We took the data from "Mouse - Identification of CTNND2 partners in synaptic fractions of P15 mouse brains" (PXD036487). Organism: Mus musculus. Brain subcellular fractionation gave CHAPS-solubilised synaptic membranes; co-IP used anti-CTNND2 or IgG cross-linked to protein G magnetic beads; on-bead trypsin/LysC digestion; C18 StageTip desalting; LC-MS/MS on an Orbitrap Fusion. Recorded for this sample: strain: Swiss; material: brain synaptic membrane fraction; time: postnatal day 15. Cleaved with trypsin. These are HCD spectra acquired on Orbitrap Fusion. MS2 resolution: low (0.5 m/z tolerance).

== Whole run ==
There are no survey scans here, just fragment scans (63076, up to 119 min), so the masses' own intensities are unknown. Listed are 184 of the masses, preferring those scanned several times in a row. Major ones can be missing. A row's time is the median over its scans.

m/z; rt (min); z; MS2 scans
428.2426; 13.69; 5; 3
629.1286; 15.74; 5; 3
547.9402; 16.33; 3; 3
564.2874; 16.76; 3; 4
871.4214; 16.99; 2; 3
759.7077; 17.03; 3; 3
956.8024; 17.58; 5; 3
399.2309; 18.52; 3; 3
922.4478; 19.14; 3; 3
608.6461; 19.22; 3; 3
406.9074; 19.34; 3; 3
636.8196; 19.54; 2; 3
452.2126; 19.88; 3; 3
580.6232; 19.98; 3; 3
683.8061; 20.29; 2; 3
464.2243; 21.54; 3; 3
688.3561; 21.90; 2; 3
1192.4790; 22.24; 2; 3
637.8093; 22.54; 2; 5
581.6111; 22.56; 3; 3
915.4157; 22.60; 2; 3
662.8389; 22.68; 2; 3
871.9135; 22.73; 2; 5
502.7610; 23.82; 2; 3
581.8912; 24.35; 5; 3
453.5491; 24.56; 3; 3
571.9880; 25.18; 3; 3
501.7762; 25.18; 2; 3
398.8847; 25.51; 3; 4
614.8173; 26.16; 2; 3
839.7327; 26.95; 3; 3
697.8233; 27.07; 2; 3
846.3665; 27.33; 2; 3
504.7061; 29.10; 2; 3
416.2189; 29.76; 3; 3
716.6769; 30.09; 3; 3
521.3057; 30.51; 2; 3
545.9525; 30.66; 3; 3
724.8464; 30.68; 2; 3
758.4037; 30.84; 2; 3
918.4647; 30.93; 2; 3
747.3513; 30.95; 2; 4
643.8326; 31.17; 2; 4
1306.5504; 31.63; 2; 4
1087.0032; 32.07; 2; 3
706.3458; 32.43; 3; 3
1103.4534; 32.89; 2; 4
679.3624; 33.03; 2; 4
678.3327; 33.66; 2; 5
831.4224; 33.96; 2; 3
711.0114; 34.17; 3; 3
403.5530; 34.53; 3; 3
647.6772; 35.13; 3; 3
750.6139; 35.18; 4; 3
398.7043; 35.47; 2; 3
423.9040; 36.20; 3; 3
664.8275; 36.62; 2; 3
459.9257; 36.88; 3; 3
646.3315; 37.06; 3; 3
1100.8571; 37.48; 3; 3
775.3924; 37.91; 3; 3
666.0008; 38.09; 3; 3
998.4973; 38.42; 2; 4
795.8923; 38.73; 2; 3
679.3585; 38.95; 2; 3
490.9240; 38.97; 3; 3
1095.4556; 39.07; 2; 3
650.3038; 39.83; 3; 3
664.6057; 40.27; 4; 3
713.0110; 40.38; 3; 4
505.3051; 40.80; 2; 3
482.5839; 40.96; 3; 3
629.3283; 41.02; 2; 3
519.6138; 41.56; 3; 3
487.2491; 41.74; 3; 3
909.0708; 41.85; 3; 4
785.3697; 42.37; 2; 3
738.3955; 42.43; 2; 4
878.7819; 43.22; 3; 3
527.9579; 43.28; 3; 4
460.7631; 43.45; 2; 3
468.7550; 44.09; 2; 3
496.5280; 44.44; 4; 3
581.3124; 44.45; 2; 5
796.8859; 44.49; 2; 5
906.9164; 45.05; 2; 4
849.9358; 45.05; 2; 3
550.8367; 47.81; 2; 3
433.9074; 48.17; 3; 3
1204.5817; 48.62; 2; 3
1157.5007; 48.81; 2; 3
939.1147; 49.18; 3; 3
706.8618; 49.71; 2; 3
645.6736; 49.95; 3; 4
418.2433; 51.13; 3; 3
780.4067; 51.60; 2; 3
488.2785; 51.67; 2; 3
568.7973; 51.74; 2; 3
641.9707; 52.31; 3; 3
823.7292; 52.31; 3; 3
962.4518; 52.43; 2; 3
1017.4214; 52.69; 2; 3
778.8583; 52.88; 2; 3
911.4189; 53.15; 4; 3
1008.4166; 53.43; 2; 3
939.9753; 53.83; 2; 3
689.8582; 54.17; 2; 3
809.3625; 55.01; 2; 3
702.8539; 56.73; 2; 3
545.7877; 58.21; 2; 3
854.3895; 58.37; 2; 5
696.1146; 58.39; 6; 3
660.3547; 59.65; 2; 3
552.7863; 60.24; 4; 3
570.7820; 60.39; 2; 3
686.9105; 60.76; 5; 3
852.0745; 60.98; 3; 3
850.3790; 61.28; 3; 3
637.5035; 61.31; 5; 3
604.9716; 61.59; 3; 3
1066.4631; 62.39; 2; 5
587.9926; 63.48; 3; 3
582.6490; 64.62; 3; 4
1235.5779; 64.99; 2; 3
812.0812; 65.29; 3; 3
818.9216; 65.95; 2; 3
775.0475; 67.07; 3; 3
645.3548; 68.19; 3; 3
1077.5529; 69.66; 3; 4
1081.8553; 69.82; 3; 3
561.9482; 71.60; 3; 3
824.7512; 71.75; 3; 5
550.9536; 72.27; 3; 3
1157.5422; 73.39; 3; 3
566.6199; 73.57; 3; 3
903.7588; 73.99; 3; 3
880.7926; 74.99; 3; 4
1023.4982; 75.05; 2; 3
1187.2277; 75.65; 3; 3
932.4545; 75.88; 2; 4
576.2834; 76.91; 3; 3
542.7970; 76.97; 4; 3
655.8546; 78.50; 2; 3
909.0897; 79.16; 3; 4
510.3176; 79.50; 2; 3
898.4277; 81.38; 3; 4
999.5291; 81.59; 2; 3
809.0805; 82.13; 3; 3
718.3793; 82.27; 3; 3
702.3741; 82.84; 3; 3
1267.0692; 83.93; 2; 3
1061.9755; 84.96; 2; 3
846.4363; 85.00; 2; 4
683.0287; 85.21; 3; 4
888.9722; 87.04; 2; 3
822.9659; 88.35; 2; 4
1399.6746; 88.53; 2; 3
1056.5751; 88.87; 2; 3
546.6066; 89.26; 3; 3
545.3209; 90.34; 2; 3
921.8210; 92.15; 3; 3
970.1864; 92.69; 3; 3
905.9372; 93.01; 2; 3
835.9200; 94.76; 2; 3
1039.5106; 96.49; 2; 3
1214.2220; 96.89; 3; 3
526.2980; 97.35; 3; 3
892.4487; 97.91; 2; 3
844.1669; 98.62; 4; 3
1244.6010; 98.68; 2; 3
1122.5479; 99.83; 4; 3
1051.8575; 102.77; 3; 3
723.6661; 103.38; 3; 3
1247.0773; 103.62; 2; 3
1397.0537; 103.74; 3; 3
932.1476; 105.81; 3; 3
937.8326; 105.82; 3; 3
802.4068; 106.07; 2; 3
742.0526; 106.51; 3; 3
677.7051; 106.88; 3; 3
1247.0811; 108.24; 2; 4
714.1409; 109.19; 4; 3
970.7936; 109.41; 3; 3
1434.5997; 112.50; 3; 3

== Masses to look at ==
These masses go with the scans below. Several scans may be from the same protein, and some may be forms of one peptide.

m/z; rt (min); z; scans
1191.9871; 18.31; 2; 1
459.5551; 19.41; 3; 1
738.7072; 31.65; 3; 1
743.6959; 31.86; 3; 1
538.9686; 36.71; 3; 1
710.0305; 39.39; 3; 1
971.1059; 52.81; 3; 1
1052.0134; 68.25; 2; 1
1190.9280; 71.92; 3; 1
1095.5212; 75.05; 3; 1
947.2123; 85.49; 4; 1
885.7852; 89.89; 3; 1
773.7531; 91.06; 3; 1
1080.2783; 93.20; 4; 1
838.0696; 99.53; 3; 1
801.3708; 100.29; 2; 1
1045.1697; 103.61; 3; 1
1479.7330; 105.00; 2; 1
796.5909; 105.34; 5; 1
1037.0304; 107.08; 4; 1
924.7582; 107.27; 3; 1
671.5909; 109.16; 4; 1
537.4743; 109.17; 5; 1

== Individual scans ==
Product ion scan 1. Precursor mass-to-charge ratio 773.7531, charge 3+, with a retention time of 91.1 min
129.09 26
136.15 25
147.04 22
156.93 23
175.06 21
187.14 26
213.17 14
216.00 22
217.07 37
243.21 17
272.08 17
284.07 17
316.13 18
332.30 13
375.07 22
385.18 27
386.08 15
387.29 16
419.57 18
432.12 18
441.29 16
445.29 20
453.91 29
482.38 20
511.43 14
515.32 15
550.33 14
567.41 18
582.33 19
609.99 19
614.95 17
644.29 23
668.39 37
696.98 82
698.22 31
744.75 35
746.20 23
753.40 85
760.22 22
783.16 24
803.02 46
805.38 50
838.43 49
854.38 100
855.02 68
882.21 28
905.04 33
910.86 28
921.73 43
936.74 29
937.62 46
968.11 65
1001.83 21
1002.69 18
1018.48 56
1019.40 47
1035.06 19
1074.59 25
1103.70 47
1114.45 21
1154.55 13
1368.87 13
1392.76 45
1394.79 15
Candidate peptides:
1. LGITNLCVIGGDGSLTGANLFRK, very high
Peak assignments: 854.38 -> y17++, 753.40 -> y15++, 696.98 -> y14++, 968.11 -> y19++, 1018.48 -> y20++, 805.38 -> y7+, 1103.70 -> y22++, 803.02 -> y16++, 1392.76 -> y14+, 668.39 -> y13++, 453.91 -> y8++, 910.86 -> y18++, 385.18 -> b4+, 129.09 -> y1-H2O+, 147.04 -> y1+, 582.33 -> y11++, 432.12 -> y3-H2O+, 284.07 -> b3+

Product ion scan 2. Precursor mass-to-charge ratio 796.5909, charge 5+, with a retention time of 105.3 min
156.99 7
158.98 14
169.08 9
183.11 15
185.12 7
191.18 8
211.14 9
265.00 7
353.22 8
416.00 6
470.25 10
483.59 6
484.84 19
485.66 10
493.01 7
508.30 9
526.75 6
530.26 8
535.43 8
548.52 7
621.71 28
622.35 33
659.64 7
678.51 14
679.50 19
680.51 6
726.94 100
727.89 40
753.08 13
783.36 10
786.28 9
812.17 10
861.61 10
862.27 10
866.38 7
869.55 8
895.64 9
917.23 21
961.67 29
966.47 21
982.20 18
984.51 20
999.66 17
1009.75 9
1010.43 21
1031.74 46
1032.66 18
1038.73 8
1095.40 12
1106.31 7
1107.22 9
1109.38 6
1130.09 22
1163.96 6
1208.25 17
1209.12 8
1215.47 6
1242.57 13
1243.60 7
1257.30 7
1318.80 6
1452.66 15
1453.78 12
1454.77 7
Candidate peptides:
1. AFLSHGGLNSIFETMYHGVPVVGIPLFGDHYDTMTR, high
Peak assignments: 726.94 -> y12++, 1031.74 -> b19++, 961.67 -> y25+++, 621.71 -> y10++, 966.47 -> b10-H2O+, 984.51 -> b10+, 982.20 -> b18++, 1452.66 -> y12+, 678.51 -> y11++ or b13-H2O++, 1242.57 -> y10+, 1095.40 -> y9+, 1453.78 -> y12+ iso1, 812.17 -> y14++, 783.36 -> b8+, 861.61 -> y15++, 508.30 -> y4+, 786.28 -> y6+, 191.18 -> a2+, 1243.60 -> y10+ iso1, 1106.31 -> y20++, 548.52 -> y9++, 493.01 -> b10++, 156.99 -> y1-H2O+

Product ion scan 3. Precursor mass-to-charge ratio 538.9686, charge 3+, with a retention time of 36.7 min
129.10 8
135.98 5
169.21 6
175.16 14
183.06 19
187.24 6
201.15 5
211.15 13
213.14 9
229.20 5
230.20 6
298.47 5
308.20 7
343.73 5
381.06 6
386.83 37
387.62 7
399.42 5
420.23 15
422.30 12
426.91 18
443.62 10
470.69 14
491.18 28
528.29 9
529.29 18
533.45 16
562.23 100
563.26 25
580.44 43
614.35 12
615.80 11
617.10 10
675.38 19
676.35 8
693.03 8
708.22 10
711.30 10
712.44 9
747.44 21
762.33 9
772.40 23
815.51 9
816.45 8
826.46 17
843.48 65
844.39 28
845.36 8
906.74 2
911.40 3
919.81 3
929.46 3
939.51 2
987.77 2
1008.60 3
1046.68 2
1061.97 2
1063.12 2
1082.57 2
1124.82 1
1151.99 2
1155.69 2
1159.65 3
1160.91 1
Candidate peptides:
1. ARVTTLSNPLAASASR, very high
Peak assignments: 562.23 -> y6+, 843.48 -> b8+, 386.83 -> y8++, 491.18 -> y5+, 844.39 -> b8+ iso1, 563.26 -> y6+ iso1, 772.40 -> y8+ or y15++, 675.38 -> y7+, 529.29 -> b5+, 826.46 -> b8-NH3+, 420.23 -> y4+, 470.69 -> b9++, 175.16 -> y1+, 211.15 -> b2-NH3+, 422.30 -> b8++, 614.35 -> a6+, 443.62 -> y9++, 676.35 -> y7+ iso1

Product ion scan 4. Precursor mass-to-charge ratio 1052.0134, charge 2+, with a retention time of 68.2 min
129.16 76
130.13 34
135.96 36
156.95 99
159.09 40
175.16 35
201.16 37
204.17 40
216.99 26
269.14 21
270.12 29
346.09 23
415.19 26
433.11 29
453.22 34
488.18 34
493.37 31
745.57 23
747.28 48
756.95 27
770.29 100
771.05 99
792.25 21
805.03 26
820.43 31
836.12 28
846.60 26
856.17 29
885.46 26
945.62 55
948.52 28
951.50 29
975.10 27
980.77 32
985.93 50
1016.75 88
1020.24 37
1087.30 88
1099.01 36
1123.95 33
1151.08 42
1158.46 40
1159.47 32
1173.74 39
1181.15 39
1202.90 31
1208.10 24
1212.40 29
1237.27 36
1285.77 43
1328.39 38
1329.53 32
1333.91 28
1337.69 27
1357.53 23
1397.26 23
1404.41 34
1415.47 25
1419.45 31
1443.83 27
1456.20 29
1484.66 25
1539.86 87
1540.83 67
Candidate peptides:
1. SEESMPGGGLAAGLVSANSNVR, very high
Peak assignments: 770.29 -> y17++, 1087.30 -> b12+ or y11+, 1016.75 -> y10+, 1539.86 -> y17+, 1540.83 -> y17+ iso1, 945.62 -> b10+, 747.28 -> y7+, 1158.46 -> y12+, 175.16 -> y1+, 1159.47 -> y12+ iso1, 433.11 -> b4+, 836.12 -> y18++, 1443.83 -> b16+, 216.99 -> b2+, 415.19 -> b4-H2O+, 846.60 -> y8+, 346.09 -> b3+

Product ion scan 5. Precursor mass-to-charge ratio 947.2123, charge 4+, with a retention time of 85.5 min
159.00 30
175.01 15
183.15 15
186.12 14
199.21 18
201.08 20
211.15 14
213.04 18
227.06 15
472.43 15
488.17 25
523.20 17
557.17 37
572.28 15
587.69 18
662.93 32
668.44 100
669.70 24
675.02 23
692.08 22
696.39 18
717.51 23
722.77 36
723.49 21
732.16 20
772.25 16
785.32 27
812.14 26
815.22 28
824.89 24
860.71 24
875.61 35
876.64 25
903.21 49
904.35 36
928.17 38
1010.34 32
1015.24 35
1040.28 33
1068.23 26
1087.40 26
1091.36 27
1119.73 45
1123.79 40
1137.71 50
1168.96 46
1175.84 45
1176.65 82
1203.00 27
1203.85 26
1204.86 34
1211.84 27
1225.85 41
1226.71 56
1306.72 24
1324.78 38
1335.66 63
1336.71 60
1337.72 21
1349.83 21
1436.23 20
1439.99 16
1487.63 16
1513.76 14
Candidate peptides:
1. VNKEDTSPKLPPLNSETGGNSANVPDLMDEFIAER picked at isotope +1, very low
2. VN[Deamidated]KEDTSPKLPPLNSETGGNSANVPDLMDEFIAER, very low
3. VNKEDTSPKLPPLNSETGGN[Deamidated]SANVPDLMDEFIAER, very low
4. VNKEDTSPKLPPLN[Deamidated]SETGGNSANVPDLMDEFIAER, very low
Peak assignments (first sequence): 668.44 -> y11++, 1335.66 -> y11+, 1336.71 -> y11+ iso1, 1137.71 -> b32+++, 1225.85 -> b24++, 1123.79 -> y9+, 557.17 -> b10++, 722.77 -> b21+++, 875.61 -> b16++, 1040.28 -> b20++, 1010.34 -> y8+, 488.17 -> y4+, 1306.72 -> b12+, 175.01 -> y1+, 186.12 -> a2+

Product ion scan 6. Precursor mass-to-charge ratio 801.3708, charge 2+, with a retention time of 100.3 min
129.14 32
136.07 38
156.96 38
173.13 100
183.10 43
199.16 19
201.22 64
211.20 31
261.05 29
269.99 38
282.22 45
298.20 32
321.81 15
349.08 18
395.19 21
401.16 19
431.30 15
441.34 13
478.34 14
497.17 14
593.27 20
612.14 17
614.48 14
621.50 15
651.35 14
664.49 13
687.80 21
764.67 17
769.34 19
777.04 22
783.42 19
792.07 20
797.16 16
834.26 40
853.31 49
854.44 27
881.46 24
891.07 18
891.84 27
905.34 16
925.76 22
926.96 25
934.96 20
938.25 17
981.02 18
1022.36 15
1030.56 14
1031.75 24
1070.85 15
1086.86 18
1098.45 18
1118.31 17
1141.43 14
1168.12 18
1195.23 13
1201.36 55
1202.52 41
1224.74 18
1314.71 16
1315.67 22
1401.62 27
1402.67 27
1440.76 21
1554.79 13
Candidate peptides:
1. SLSLCNMFLDEMAK, very high
Peak assignments: 173.13 -> a2+, 201.22 -> b2+, 1201.36 -> y10+, 853.31 -> y7+, 183.10 -> b2-H2O+, 1202.52 -> y10+ iso1, 269.99 -> b3-H2O+, 129.14 -> y1-H2O+, 1401.62 -> y12+, 854.44 -> y7+ iso1, 1402.67 -> y12+ iso1, 593.27 -> y5+, 401.16 -> b4+, 349.08 -> y3+, 1098.45 -> y9+, 1314.71 -> y11+, 478.34 -> y4+

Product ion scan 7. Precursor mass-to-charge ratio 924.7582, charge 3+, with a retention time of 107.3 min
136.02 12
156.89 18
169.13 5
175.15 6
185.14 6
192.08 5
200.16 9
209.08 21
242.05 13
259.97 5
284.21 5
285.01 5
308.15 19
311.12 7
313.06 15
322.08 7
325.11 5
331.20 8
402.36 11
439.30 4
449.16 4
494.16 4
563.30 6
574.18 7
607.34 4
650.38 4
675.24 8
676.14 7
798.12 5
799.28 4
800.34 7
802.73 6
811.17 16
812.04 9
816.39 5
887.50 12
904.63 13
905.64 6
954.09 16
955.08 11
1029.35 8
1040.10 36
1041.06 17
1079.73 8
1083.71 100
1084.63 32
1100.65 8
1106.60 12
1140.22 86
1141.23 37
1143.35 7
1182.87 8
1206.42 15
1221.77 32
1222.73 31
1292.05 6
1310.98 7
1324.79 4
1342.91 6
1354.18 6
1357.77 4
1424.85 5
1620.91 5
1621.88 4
Candidate peptides:
1. GDSAYLSGDVLVMDELGYMYFRDR, very high
Peak assignments: 1083.71 -> y18++, 1140.22 -> y19++, 1040.10 -> y17++, 1221.77 -> y20++, 954.09 -> y15++, 313.06 -> b4-H2O+, 242.05 -> b3-H2O+, 904.63 -> y14++, 887.50 -> y6+, 136.02 -> imm. Y, 331.20 -> b4+, 175.15 -> y1+, 259.97 -> b3+, 607.34 -> b6+, 494.16 -> b5+

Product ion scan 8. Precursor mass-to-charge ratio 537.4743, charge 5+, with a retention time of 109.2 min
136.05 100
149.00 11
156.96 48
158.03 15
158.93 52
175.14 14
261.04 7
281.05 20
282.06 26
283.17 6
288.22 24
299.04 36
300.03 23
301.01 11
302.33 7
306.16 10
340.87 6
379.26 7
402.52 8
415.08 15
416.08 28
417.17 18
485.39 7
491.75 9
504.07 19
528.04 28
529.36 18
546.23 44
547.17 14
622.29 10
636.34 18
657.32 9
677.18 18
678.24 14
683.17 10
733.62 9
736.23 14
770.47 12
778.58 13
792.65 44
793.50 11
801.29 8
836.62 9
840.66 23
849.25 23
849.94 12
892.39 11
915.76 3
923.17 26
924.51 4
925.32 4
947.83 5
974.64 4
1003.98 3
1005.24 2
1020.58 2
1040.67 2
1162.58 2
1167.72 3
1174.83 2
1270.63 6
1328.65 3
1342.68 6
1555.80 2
Candidate peptides:
1. KSADDFIDKHIAELIFYMEELR, very high
Peak assignments: 136.05 -> imm. Y, 156.96 -> y1-H2O+, 546.23 -> y4+, 792.65 -> b14++, 288.22 -> y2+, 849.25 -> b15++, 677.18 -> y5+, 529.36 -> y4-NH3+, 736.23 -> b13++, 547.17 -> y4+ iso1, 175.14 -> y1+, 892.39 -> b8+, 1270.63 -> b11+, 1342.68 -> y10+, 1003.98 -> b17++, 1020.58 -> b9+

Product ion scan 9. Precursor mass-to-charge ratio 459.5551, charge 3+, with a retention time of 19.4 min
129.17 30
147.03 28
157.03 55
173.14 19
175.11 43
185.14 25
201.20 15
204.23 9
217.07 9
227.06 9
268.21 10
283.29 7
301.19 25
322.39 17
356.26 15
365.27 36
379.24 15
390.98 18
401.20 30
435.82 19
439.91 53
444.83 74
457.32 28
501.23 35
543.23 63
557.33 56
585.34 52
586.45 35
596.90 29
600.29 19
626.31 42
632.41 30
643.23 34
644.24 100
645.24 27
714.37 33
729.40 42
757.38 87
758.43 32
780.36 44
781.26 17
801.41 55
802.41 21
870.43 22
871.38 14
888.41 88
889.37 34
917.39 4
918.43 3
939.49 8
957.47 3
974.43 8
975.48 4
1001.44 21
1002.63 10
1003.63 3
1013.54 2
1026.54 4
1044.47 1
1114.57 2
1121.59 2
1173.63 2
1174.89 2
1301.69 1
Candidate peptides:
1. IAAFGHHSYSMR, very high
Peak assignments: 157.03 -> a2+ or y1-H2O+, 780.36 -> y6+, 175.11 -> y1+, 643.23 -> y5+, 632.41 -> y11++, 596.90 -> y10++, 185.14 -> b2+, 390.98 -> y6++, 322.39 -> y5++, 781.26 -> y6+ iso1, 974.43 -> y8+, 975.48 -> y8+ iso1, 917.39 -> y7+, 957.47 -> y8-NH3+, 1121.59 -> y9+

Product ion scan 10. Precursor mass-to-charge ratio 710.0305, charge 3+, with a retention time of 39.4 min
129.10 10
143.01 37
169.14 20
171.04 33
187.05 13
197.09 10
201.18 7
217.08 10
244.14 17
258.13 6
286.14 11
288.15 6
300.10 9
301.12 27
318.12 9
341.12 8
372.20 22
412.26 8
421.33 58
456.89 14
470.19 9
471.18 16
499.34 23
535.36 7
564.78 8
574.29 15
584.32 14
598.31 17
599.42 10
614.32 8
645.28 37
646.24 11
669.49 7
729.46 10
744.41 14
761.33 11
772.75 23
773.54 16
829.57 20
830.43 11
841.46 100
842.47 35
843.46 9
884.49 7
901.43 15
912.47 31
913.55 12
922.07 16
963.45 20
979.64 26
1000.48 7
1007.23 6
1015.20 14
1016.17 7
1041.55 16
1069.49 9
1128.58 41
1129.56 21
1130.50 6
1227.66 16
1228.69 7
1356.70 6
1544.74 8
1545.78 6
Candidate peptides:
1. VADGQISTEVSEAPVASDKPK, very high
Peak assignments: 841.46 -> y8+, 421.33 -> y8++, 1128.58 -> y11+, 143.01 -> a2+, 645.28 -> y6+, 842.47 -> y8+ iso1, 171.04 -> b2+, 912.47 -> y9+, 979.64 -> y19++, 772.75 -> y15++, 372.20 -> y3+, 1129.56 -> y11+ iso1, 829.57 -> y16++, 244.14 -> y2+, 922.07 -> y18++, 1041.55 -> y10+, 1227.66 -> y12+, 471.18 -> b5+, 574.29 -> y5+, 901.43 -> b9+, 1015.20 -> y20++, 584.32 -> b6+, 456.89 -> y9++, 744.41 -> y7+, 913.55 -> y9+ iso1, 646.24 -> y6+ iso1, 286.14 -> b3+, 729.46 -> y14++, 129.10 -> y1-H2O+, 470.19 -> y4-NH3+, 1069.49 -> b11-H2O+, 1544.74 -> y15+, 614.32 -> y12++, 564.78 -> y11++, 1000.48 -> b10+, 1228.69 -> y12+ iso1, 535.36 -> b11-H2O++, 1545.78 -> y15+ iso1, 258.13 -> a3+, 1356.70 -> y13+, 288.15 -> y5++

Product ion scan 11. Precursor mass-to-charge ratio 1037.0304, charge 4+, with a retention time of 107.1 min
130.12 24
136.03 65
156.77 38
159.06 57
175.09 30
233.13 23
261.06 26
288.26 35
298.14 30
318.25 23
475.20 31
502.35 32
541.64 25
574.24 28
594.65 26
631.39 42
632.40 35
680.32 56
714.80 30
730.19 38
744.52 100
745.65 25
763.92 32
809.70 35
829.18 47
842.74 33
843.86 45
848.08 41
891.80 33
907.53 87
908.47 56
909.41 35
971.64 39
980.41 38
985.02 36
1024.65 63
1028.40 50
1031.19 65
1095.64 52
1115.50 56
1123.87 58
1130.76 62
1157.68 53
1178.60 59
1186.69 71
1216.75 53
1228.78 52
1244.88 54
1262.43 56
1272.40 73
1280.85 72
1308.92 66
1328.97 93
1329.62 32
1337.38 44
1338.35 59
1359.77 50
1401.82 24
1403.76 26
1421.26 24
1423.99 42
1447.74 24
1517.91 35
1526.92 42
Candidate peptides:
1. VFNNVLLQQTQHLDSHGEPTITSLYTNWYLETLLR picked at isotope +1, very low
2. VFNNVLLQ[Deamidated]QTQHLDSHGEPTITSLYTNWYLETLLR, very low
3. VFNNVLLQQ[Deamidated]TQHLDSHGEPTITSLYTNWYLETLLR, very low
4. VFNNVLLQQTQ[Deamidated]HLDSHGEPTITSLYTNWYLETLLR, very low
Peak assignments (first sequence): 744.52 -> y6+, 907.53 -> y7+, 1280.85 -> b23++, 1186.69 -> b21++, 1308.92 -> y10+, 1031.19 -> b18++, 136.03 -> imm. Y, 159.06 -> imm. W, 908.47 -> y7+ iso1, 1157.68 -> b10+, 1337.38 -> b24++, 631.39 -> y5+, 288.26 -> y2+, 502.35 -> y4+, 475.20 -> b4+, 175.09 -> y1+, 574.24 -> b5+, 745.65 -> y6+ iso1, 1421.26 -> y24-H2O++

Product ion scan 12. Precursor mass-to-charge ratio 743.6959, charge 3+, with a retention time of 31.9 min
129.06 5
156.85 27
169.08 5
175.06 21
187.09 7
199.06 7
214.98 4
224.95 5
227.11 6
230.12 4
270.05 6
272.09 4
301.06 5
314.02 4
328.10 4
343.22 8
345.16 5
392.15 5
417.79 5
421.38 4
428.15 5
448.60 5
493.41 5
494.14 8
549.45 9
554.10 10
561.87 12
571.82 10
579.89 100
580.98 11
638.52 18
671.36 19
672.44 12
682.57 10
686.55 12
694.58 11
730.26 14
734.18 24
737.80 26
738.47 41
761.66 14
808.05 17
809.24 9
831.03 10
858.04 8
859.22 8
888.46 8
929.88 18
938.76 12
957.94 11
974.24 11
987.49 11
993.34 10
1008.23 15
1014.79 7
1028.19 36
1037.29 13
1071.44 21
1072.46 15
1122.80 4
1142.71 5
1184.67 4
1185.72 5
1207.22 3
Candidate peptides:
1. RGEQQGWNDNRGTDVVLER, very high
Peak assignments: 579.89 -> y10++, 738.47 -> p-NH3+++, 1028.19 -> b18++, 737.80 -> p-H2O+++, 1071.44 -> b9+, 175.06 -> y1+, 671.36 -> b11++, 808.05 -> b14++, 1072.46 -> b9+ iso1, 730.26 -> y6+, 1037.29 -> y18++, 694.58 -> y12++, 888.46 -> y8+, 343.22 -> b3+, 129.06 -> a1+

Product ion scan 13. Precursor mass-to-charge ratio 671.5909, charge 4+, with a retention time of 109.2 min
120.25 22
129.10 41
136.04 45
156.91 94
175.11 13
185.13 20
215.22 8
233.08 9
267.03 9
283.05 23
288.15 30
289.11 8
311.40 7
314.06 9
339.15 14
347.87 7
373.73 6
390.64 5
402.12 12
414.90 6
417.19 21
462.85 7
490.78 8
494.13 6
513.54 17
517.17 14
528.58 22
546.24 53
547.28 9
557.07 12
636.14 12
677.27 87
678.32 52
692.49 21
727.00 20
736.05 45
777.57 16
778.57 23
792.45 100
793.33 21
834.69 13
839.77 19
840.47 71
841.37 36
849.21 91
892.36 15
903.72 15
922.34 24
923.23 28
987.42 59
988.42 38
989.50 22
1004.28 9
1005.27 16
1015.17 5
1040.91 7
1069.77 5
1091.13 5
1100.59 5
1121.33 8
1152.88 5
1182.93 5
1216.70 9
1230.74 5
Same neutral mass as scan 8, at another charge and at about the same time. Shared peaks include scan 8's b13++, b14++, b15++, b17++, y1+, y2+, y4+ and y5+.
Candidate peptides:
1. KSADDFIDKHIAELIFYMEELR, very high
Peak assignments: 792.45 -> b14++, 849.21 -> b15++, 677.27 -> y5+, 840.47 -> y6+, 987.42 -> y7+, 546.24 -> y4+, 736.05 -> b13++, 136.04 -> imm. Y, 988.42 -> y7+ iso1, 841.37 -> y6+ iso1, 288.15 -> y2+, 922.34 -> b16++, 528.58 -> b14+++, 417.19 -> y3+, 727.00 -> b13-H2O++, 892.36 -> b8+, 517.17 -> b5+, 339.15 -> y5++, 175.11 -> y1+, 402.12 -> b4+, 547.28 -> y4+ iso1, 1004.28 -> b17++, 494.13 -> y7++, 1069.77 -> b18++, 1100.59 -> y8+

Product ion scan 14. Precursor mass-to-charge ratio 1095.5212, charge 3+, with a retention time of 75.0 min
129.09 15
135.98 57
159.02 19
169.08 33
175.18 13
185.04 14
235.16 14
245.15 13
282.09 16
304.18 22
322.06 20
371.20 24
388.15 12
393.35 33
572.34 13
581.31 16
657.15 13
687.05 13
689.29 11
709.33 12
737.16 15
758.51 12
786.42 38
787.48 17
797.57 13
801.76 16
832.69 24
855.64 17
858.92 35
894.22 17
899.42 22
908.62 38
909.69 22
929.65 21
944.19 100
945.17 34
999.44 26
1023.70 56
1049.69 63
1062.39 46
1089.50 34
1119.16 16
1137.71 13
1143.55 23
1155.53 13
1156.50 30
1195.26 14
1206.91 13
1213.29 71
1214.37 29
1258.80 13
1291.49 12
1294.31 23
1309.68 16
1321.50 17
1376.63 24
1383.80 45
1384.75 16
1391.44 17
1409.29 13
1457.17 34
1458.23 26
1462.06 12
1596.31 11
Candidate peptides:
1. RTENYGPRAEVVTQDVAPNPDDPEDFPALA picked at isotope +1, high
Peak assignments: 944.19 -> b17++, 1213.29 -> b22++, 1049.69 -> b19++, 135.98 -> imm. Y, 1383.80 -> b25++, 908.62 -> b16++, 858.92 -> b15++, 1457.17 -> b26++, 1089.50 -> y10+, 1156.50 -> b10-H2O+, 371.20 -> y4+, 899.42 -> b16-H2O++, 801.76 -> b14++, 129.09 -> a1+, 1155.53 -> b21++, 687.05 -> b12++

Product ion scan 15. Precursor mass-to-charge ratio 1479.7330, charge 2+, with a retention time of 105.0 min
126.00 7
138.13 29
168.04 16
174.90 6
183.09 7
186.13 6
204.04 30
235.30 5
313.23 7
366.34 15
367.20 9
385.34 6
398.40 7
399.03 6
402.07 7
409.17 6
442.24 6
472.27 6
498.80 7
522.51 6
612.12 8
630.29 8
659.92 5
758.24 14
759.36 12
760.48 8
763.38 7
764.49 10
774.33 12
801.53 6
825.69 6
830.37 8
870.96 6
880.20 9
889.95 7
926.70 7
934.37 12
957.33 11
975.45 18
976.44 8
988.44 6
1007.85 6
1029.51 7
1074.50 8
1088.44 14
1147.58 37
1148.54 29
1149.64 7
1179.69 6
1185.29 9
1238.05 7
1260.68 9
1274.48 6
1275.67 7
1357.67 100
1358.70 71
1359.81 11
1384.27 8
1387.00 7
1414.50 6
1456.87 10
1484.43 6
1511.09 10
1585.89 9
Candidate peptides:
1. VSTAAAEETDIDAVEVPLPGNDILEFSR, very high
Peak assignments: 1357.67 -> y12+, 1358.70 -> y12+ iso1, 1147.58 -> y10+, 1148.54 -> y10+ iso1, 975.45 -> b10+, 1088.44 -> b11+, 759.36 -> b8+, 957.33 -> b10-H2O+, 764.49 -> y6+, 1456.87 -> y13+, 1585.89 -> y14+, 1260.68 -> y11+, 976.44 -> b10+ iso1, 630.29 -> b7+, 760.48 -> b8+ iso1, 409.17 -> y3+, 1274.48 -> b13+

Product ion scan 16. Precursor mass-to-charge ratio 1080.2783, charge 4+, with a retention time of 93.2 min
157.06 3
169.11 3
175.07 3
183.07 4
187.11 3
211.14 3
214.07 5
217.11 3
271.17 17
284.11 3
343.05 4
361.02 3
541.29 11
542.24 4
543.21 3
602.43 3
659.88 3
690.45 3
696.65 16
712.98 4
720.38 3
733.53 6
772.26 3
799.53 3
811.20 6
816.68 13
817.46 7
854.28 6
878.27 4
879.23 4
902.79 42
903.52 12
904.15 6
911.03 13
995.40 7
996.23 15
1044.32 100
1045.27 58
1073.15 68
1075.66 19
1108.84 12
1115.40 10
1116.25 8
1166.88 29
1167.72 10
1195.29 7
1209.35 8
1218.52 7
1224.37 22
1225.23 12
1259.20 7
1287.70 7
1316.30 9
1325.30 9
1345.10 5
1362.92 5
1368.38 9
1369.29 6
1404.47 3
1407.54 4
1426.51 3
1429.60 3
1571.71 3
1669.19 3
Candidate peptides:
1. VNEDTMEPLRDSEGLCIPCQPGEPGLLVGQIN[Deamidated]QQDPLRR, very low
2. VNEDTMEPLRDSEGLCIPCQPGEPGLLVGQINQ[Deamidated]QDPLRR, very low
3. VNEDTMEPLRDSEGLCIPCQPGEPGLLVGQ[Deamidated]INQQDPLRR, very low
4. VNEDTMEPLRDSEGLCIPCQPGEPGLLVGQINQQ[Deamidated]DPLRR, very low
Peak assignments (first sequence): 1044.32 -> y19++, 902.79 -> y16++, 271.17 -> y4++, 996.23 -> y18++, 1108.84 -> y20++, 541.29 -> y4+, 214.07 -> b2+, 878.27 -> y24+++, 712.98 -> y12++, 343.05 -> b3+, 175.07 -> y1+, 690.45 -> b6+

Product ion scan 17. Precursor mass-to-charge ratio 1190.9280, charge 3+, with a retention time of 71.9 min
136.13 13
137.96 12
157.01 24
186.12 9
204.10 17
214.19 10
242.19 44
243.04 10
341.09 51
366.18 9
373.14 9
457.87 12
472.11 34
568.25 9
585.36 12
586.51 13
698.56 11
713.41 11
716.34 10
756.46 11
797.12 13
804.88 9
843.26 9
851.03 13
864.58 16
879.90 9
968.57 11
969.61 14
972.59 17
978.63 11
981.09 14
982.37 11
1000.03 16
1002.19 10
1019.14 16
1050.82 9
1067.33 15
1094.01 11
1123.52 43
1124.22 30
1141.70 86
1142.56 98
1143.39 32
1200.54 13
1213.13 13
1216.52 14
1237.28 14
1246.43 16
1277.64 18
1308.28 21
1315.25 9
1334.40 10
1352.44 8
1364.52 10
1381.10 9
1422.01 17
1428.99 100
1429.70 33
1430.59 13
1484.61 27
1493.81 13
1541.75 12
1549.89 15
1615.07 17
Candidate peptides:
1. LQVMIQPSEDIVRPENGPEQPQAGSSASKEAYI picked at isotope +2, moderate
2. LQVMIQPSEDIVRPEN[Deamidated]GPEQPQAGSSASKEAYI picked at isotope +1, very low
Peak assignments (first sequence): 1428.99 -> y27++, 1141.70 -> b10+, 341.09 -> b3+, 242.19 -> b2+, 1123.52 -> b10-H2O+, 472.11 -> b4+, 1615.07 -> y30++, 1067.33 -> b19++, 136.13 -> imm. Y, 585.36 -> b5+, 982.37 -> y19++, 713.41 -> b6+, 214.19 -> a2+, 366.18 -> y3+, 568.25 -> b5-NH3+

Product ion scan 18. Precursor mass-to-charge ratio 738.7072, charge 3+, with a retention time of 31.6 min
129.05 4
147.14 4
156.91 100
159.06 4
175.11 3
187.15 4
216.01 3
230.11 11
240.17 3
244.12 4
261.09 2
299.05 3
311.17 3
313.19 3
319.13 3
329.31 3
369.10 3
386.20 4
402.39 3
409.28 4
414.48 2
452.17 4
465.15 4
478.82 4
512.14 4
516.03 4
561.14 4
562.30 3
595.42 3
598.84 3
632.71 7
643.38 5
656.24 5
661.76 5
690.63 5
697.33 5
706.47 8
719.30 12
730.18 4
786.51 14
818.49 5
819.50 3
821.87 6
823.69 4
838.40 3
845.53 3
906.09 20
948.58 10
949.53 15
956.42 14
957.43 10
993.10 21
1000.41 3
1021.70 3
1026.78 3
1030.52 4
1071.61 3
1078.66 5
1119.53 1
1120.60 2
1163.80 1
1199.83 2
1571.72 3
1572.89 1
Candidate peptides:
1. TQSSPAAPGSMKSPTDQPTVVK, high
Peak assignments: 993.10 -> y20++, 906.09 -> y18++, 949.53 -> y19++, 786.51 -> y7+, 230.11 -> b2+, 821.87 -> y16++, 643.38 -> b7+, 147.14 -> y1+, 386.20 -> b4-H2O+, 129.05 -> y1-H2O+, 1071.61 -> y10+, 1571.72 -> y15+, 1199.83 -> y11+, 1572.89 -> y15+ iso1

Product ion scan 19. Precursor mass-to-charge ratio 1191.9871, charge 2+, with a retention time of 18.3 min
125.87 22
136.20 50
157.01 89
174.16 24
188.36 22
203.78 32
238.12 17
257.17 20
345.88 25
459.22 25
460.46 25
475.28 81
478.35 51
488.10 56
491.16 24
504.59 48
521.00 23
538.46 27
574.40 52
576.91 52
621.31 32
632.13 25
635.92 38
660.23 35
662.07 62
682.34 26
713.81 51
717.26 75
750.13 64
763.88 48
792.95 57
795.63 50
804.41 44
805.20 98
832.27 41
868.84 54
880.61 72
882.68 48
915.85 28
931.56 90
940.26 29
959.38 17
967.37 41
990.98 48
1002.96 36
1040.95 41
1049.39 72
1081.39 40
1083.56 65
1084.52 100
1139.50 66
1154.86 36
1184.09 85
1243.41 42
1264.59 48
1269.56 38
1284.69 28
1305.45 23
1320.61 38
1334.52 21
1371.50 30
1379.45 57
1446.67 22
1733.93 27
Candidate peptides: no confident match

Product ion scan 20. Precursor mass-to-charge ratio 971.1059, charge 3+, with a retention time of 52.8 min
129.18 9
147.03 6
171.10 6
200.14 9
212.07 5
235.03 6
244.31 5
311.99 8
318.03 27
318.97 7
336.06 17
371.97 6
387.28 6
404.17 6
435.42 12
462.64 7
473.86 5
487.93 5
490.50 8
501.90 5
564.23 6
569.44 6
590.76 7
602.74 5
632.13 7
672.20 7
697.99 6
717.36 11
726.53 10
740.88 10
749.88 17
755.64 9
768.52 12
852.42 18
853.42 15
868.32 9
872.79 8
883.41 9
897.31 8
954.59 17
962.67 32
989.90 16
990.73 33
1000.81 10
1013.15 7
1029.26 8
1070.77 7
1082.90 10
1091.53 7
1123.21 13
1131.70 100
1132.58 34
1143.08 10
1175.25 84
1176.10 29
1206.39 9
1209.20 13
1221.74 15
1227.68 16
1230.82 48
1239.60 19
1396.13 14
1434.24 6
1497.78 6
Candidate peptides:
1. STFVQSPADACTPPDTSSASEDEGSLRR, high
Peak assignments: 1131.70 -> y22++, 1175.25 -> y23++, 318.03 -> b3-H2O+, 852.42 -> y16++, 336.06 -> b3+, 954.59 -> y18++, 989.90 -> y19++, 435.42 -> b4+, 717.36 -> y6+, 1082.90 -> y21++, 755.64 -> y14++, 1206.39 -> y11+, 897.31 -> b18++, 632.13 -> b6-H2O+, 697.99 -> y13++, 171.10 -> b2-H2O+

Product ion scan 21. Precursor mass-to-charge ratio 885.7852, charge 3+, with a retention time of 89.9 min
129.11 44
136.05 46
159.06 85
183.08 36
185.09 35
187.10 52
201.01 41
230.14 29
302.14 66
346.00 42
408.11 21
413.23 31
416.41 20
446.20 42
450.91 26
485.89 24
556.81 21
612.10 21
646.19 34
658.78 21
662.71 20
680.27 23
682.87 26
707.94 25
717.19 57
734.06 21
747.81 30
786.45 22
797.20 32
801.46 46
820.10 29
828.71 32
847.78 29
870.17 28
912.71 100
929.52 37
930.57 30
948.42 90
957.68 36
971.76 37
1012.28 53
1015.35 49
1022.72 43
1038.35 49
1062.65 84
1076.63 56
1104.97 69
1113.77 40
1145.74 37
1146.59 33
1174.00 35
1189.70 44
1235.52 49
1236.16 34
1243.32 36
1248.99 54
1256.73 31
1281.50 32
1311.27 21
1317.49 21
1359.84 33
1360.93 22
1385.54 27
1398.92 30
Candidate peptides:
1. SVDETTQAMAFDGIIFQGQSLKIR, very high
Peak assignments: 912.71 -> y16++, 948.42 -> y17++, 159.06 -> a2+, 1062.65 -> y19++, 302.14 -> b3+, 1076.63 -> y9+, 1012.28 -> y18++, 187.10 -> b2+, 1235.52 -> y22++, 801.46 -> y7+, 1189.70 -> y10+, 929.52 -> y8+, 1359.84 -> y12+, 680.27 -> y12++, 1360.93 -> y12+ iso1, 734.06 -> b14++, 416.41 -> y3+

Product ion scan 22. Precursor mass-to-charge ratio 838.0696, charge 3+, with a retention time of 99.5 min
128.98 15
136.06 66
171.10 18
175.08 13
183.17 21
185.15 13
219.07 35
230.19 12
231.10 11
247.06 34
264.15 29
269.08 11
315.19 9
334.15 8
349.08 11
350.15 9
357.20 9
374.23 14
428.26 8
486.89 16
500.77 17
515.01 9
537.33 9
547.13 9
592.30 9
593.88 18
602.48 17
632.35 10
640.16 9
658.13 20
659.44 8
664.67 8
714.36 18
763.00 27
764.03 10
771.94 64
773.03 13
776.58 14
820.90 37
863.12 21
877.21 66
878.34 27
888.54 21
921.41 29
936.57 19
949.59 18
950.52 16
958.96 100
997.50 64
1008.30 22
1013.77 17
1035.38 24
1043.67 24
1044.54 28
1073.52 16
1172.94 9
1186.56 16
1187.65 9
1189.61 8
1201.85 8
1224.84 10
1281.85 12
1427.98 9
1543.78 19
Candidate peptides:
1. MHLRDSFLADQLDPIYVAYNM, very high
Peak assignments: 958.96 -> b16++, 877.21 -> b15++, 136.06 -> imm. Y, 771.94 -> b13++, 247.06 -> y2-NH3+, 264.15 -> y2+, 763.00 -> b13-H2O++, 1043.67 -> b18++, 1008.30 -> b17++, 658.13 -> b11++, 949.59 -> b16-H2O++, 593.88 -> b10++, 714.36 -> b12++, 500.77 -> b8++, 1186.56 -> b10+, 269.08 -> b2+, 1187.65 -> b10+ iso1

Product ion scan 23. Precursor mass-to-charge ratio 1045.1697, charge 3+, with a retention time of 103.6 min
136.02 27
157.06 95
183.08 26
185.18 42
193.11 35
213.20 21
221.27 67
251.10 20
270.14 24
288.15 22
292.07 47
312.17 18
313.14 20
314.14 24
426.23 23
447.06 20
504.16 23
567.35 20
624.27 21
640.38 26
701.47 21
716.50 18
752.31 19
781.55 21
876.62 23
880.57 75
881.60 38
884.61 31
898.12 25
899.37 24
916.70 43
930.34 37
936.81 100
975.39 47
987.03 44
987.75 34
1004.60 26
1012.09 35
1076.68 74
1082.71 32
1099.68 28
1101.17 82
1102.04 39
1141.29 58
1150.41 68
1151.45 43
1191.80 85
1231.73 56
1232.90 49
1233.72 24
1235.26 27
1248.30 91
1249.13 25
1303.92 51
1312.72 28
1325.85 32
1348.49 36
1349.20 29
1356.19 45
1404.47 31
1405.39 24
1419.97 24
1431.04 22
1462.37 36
Candidate peptides:
1. GYAFCEYVDINVTDQAIAGLNGMQLGDKK, high
Peak assignments: 1101.17 -> y21++, 880.57 -> y17++, 221.27 -> b2+, 1231.73 -> y12+, 1232.90 -> y12+ iso1, 292.07 -> b3+, 987.03 -> y19++, 930.34 -> y18++, 1348.49 -> y25++, 193.11 -> a2+, 987.75 -> b18++, 136.02 -> imm. Y, 899.37 -> y25+++, 876.62 -> y8+

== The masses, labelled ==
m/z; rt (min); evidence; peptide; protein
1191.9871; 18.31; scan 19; no label; -
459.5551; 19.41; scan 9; IAAFGHHSYSMR; Slc27a1
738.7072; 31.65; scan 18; TQSSPAAPGSMKSPTDQPTVVK; Hdac5
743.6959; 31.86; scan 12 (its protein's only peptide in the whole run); RGEQQGWNDNRGTDVVLER; Habp4 (rests on one peptide)
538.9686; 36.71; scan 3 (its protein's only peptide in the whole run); ARVTTLSNPLAASASR; Sbf1 (rests on one peptide)
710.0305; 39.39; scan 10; VADGQISTEVSEAPVASDKPK; Slc6a1
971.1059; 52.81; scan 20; STFVQSPADACTPPDTSSASEDEGSLRR; Dip2b
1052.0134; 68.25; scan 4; SEESMPGGGLAAGLVSANSNVR; Ralgapa1
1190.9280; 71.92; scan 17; LQVMIQPSEDIVRPENGPEQPQAGSSASKEAYI picked at isotope +2 (uncertain); Slc6a1
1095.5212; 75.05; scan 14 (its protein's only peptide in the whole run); RTENYGPRAEVVTQDVAPNPDDPEDFPALA picked at isotope +1; Habp4 (rests on one peptide)
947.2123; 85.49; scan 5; VNKEDTSPKLPPLNSETGGNSANVPDLMDEFIAER picked at isotope +1 (uncertain); Ralgapa1
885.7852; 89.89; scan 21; SVDETTQAMAFDGIIFQGQSLKIR; U2af2
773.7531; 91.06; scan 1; LGITNLCVIGGDGSLTGANLFRK; Pfkp
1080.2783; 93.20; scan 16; VNEDTMEPLRDSEGLCIPCQPGEPGLLVGQIN[Deamidated]QQDPLRR (site uncertain); Slc27a1
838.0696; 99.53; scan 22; MHLRDSFLADQLDPIYVAYNM; Dip2b
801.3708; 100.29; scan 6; SLSLCNMFLDEMAK; Nckap1
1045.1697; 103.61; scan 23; GYAFCEYVDINVTDQAIAGLNGMQLGDKK; U2af2
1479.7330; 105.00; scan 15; VSTAAAEETDIDAVEVPLPGNDILEFSR; Nos1ap
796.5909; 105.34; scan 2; AFLSHGGLNSIFETMYHGVPVVGIPLFGDHYDTMTR; Ugt8
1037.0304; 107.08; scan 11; VFNNVLLQQTQHLDSHGEPTITSLYTNWYLETLLR picked at isotope +1 (only a guess); Nckap1, if the peptide is right
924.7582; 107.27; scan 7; GDSAYLSGDVLVMDELGYMYFRDR; Slc27a1
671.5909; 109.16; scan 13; KSADDFIDKHIAELIFYMEELR; Nckap1
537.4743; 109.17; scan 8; KSADDFIDKHIAELIFYMEELR; Nckap1

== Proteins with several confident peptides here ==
- Scans 4 and 5: 2 peptides of Ral GTPase-activating protein subunit alpha-1 (Ralgapa1, Q6GYP7). These scans cover residues 811-845 and 1574-1595 of its 2035 residues.
- Scans 6, 8 and 13: 2 peptides of Nck-associated protein 1 (Nckap1, P28660). These scans cover residues 395-416 and 595-608 of its 1128 residues. Scan 11 may belong here too.
- Scans 7, 9 and 16: 3 peptides of Long-chain fatty acid transport protein 1 (Slc27a1, Q60714). These scans cover residues 269-280, 424-462 and 484-507 of its 646 residues.
- Scans 10 and 17: 2 peptides of Sodium- and chloride-dependent GABA transporter 1 (Slc6a1, P31648). These scans cover residues 8-28 and 567-599 of its 599 residues.
- Scans 12 and 14: 2 peptides of Intracellular hyaluronan-binding protein 4 (Habp4, Q9JKS5). These scans cover residues 123-141 and 382-411 of its 411 residues.
- Scans 20 and 22: 2 peptides of Disco-interacting protein 2 homolog B (Dip2b, Q3UH60). These scans cover residues 128-155 and 1554-1574 of its 1574 residues.
- Scans 21 and 23: 2 peptides of Splicing factor U2AF 65 kDa subunit (U2af2, P26369). These scans cover residues 204-227 and 301-329 of its 475 residues.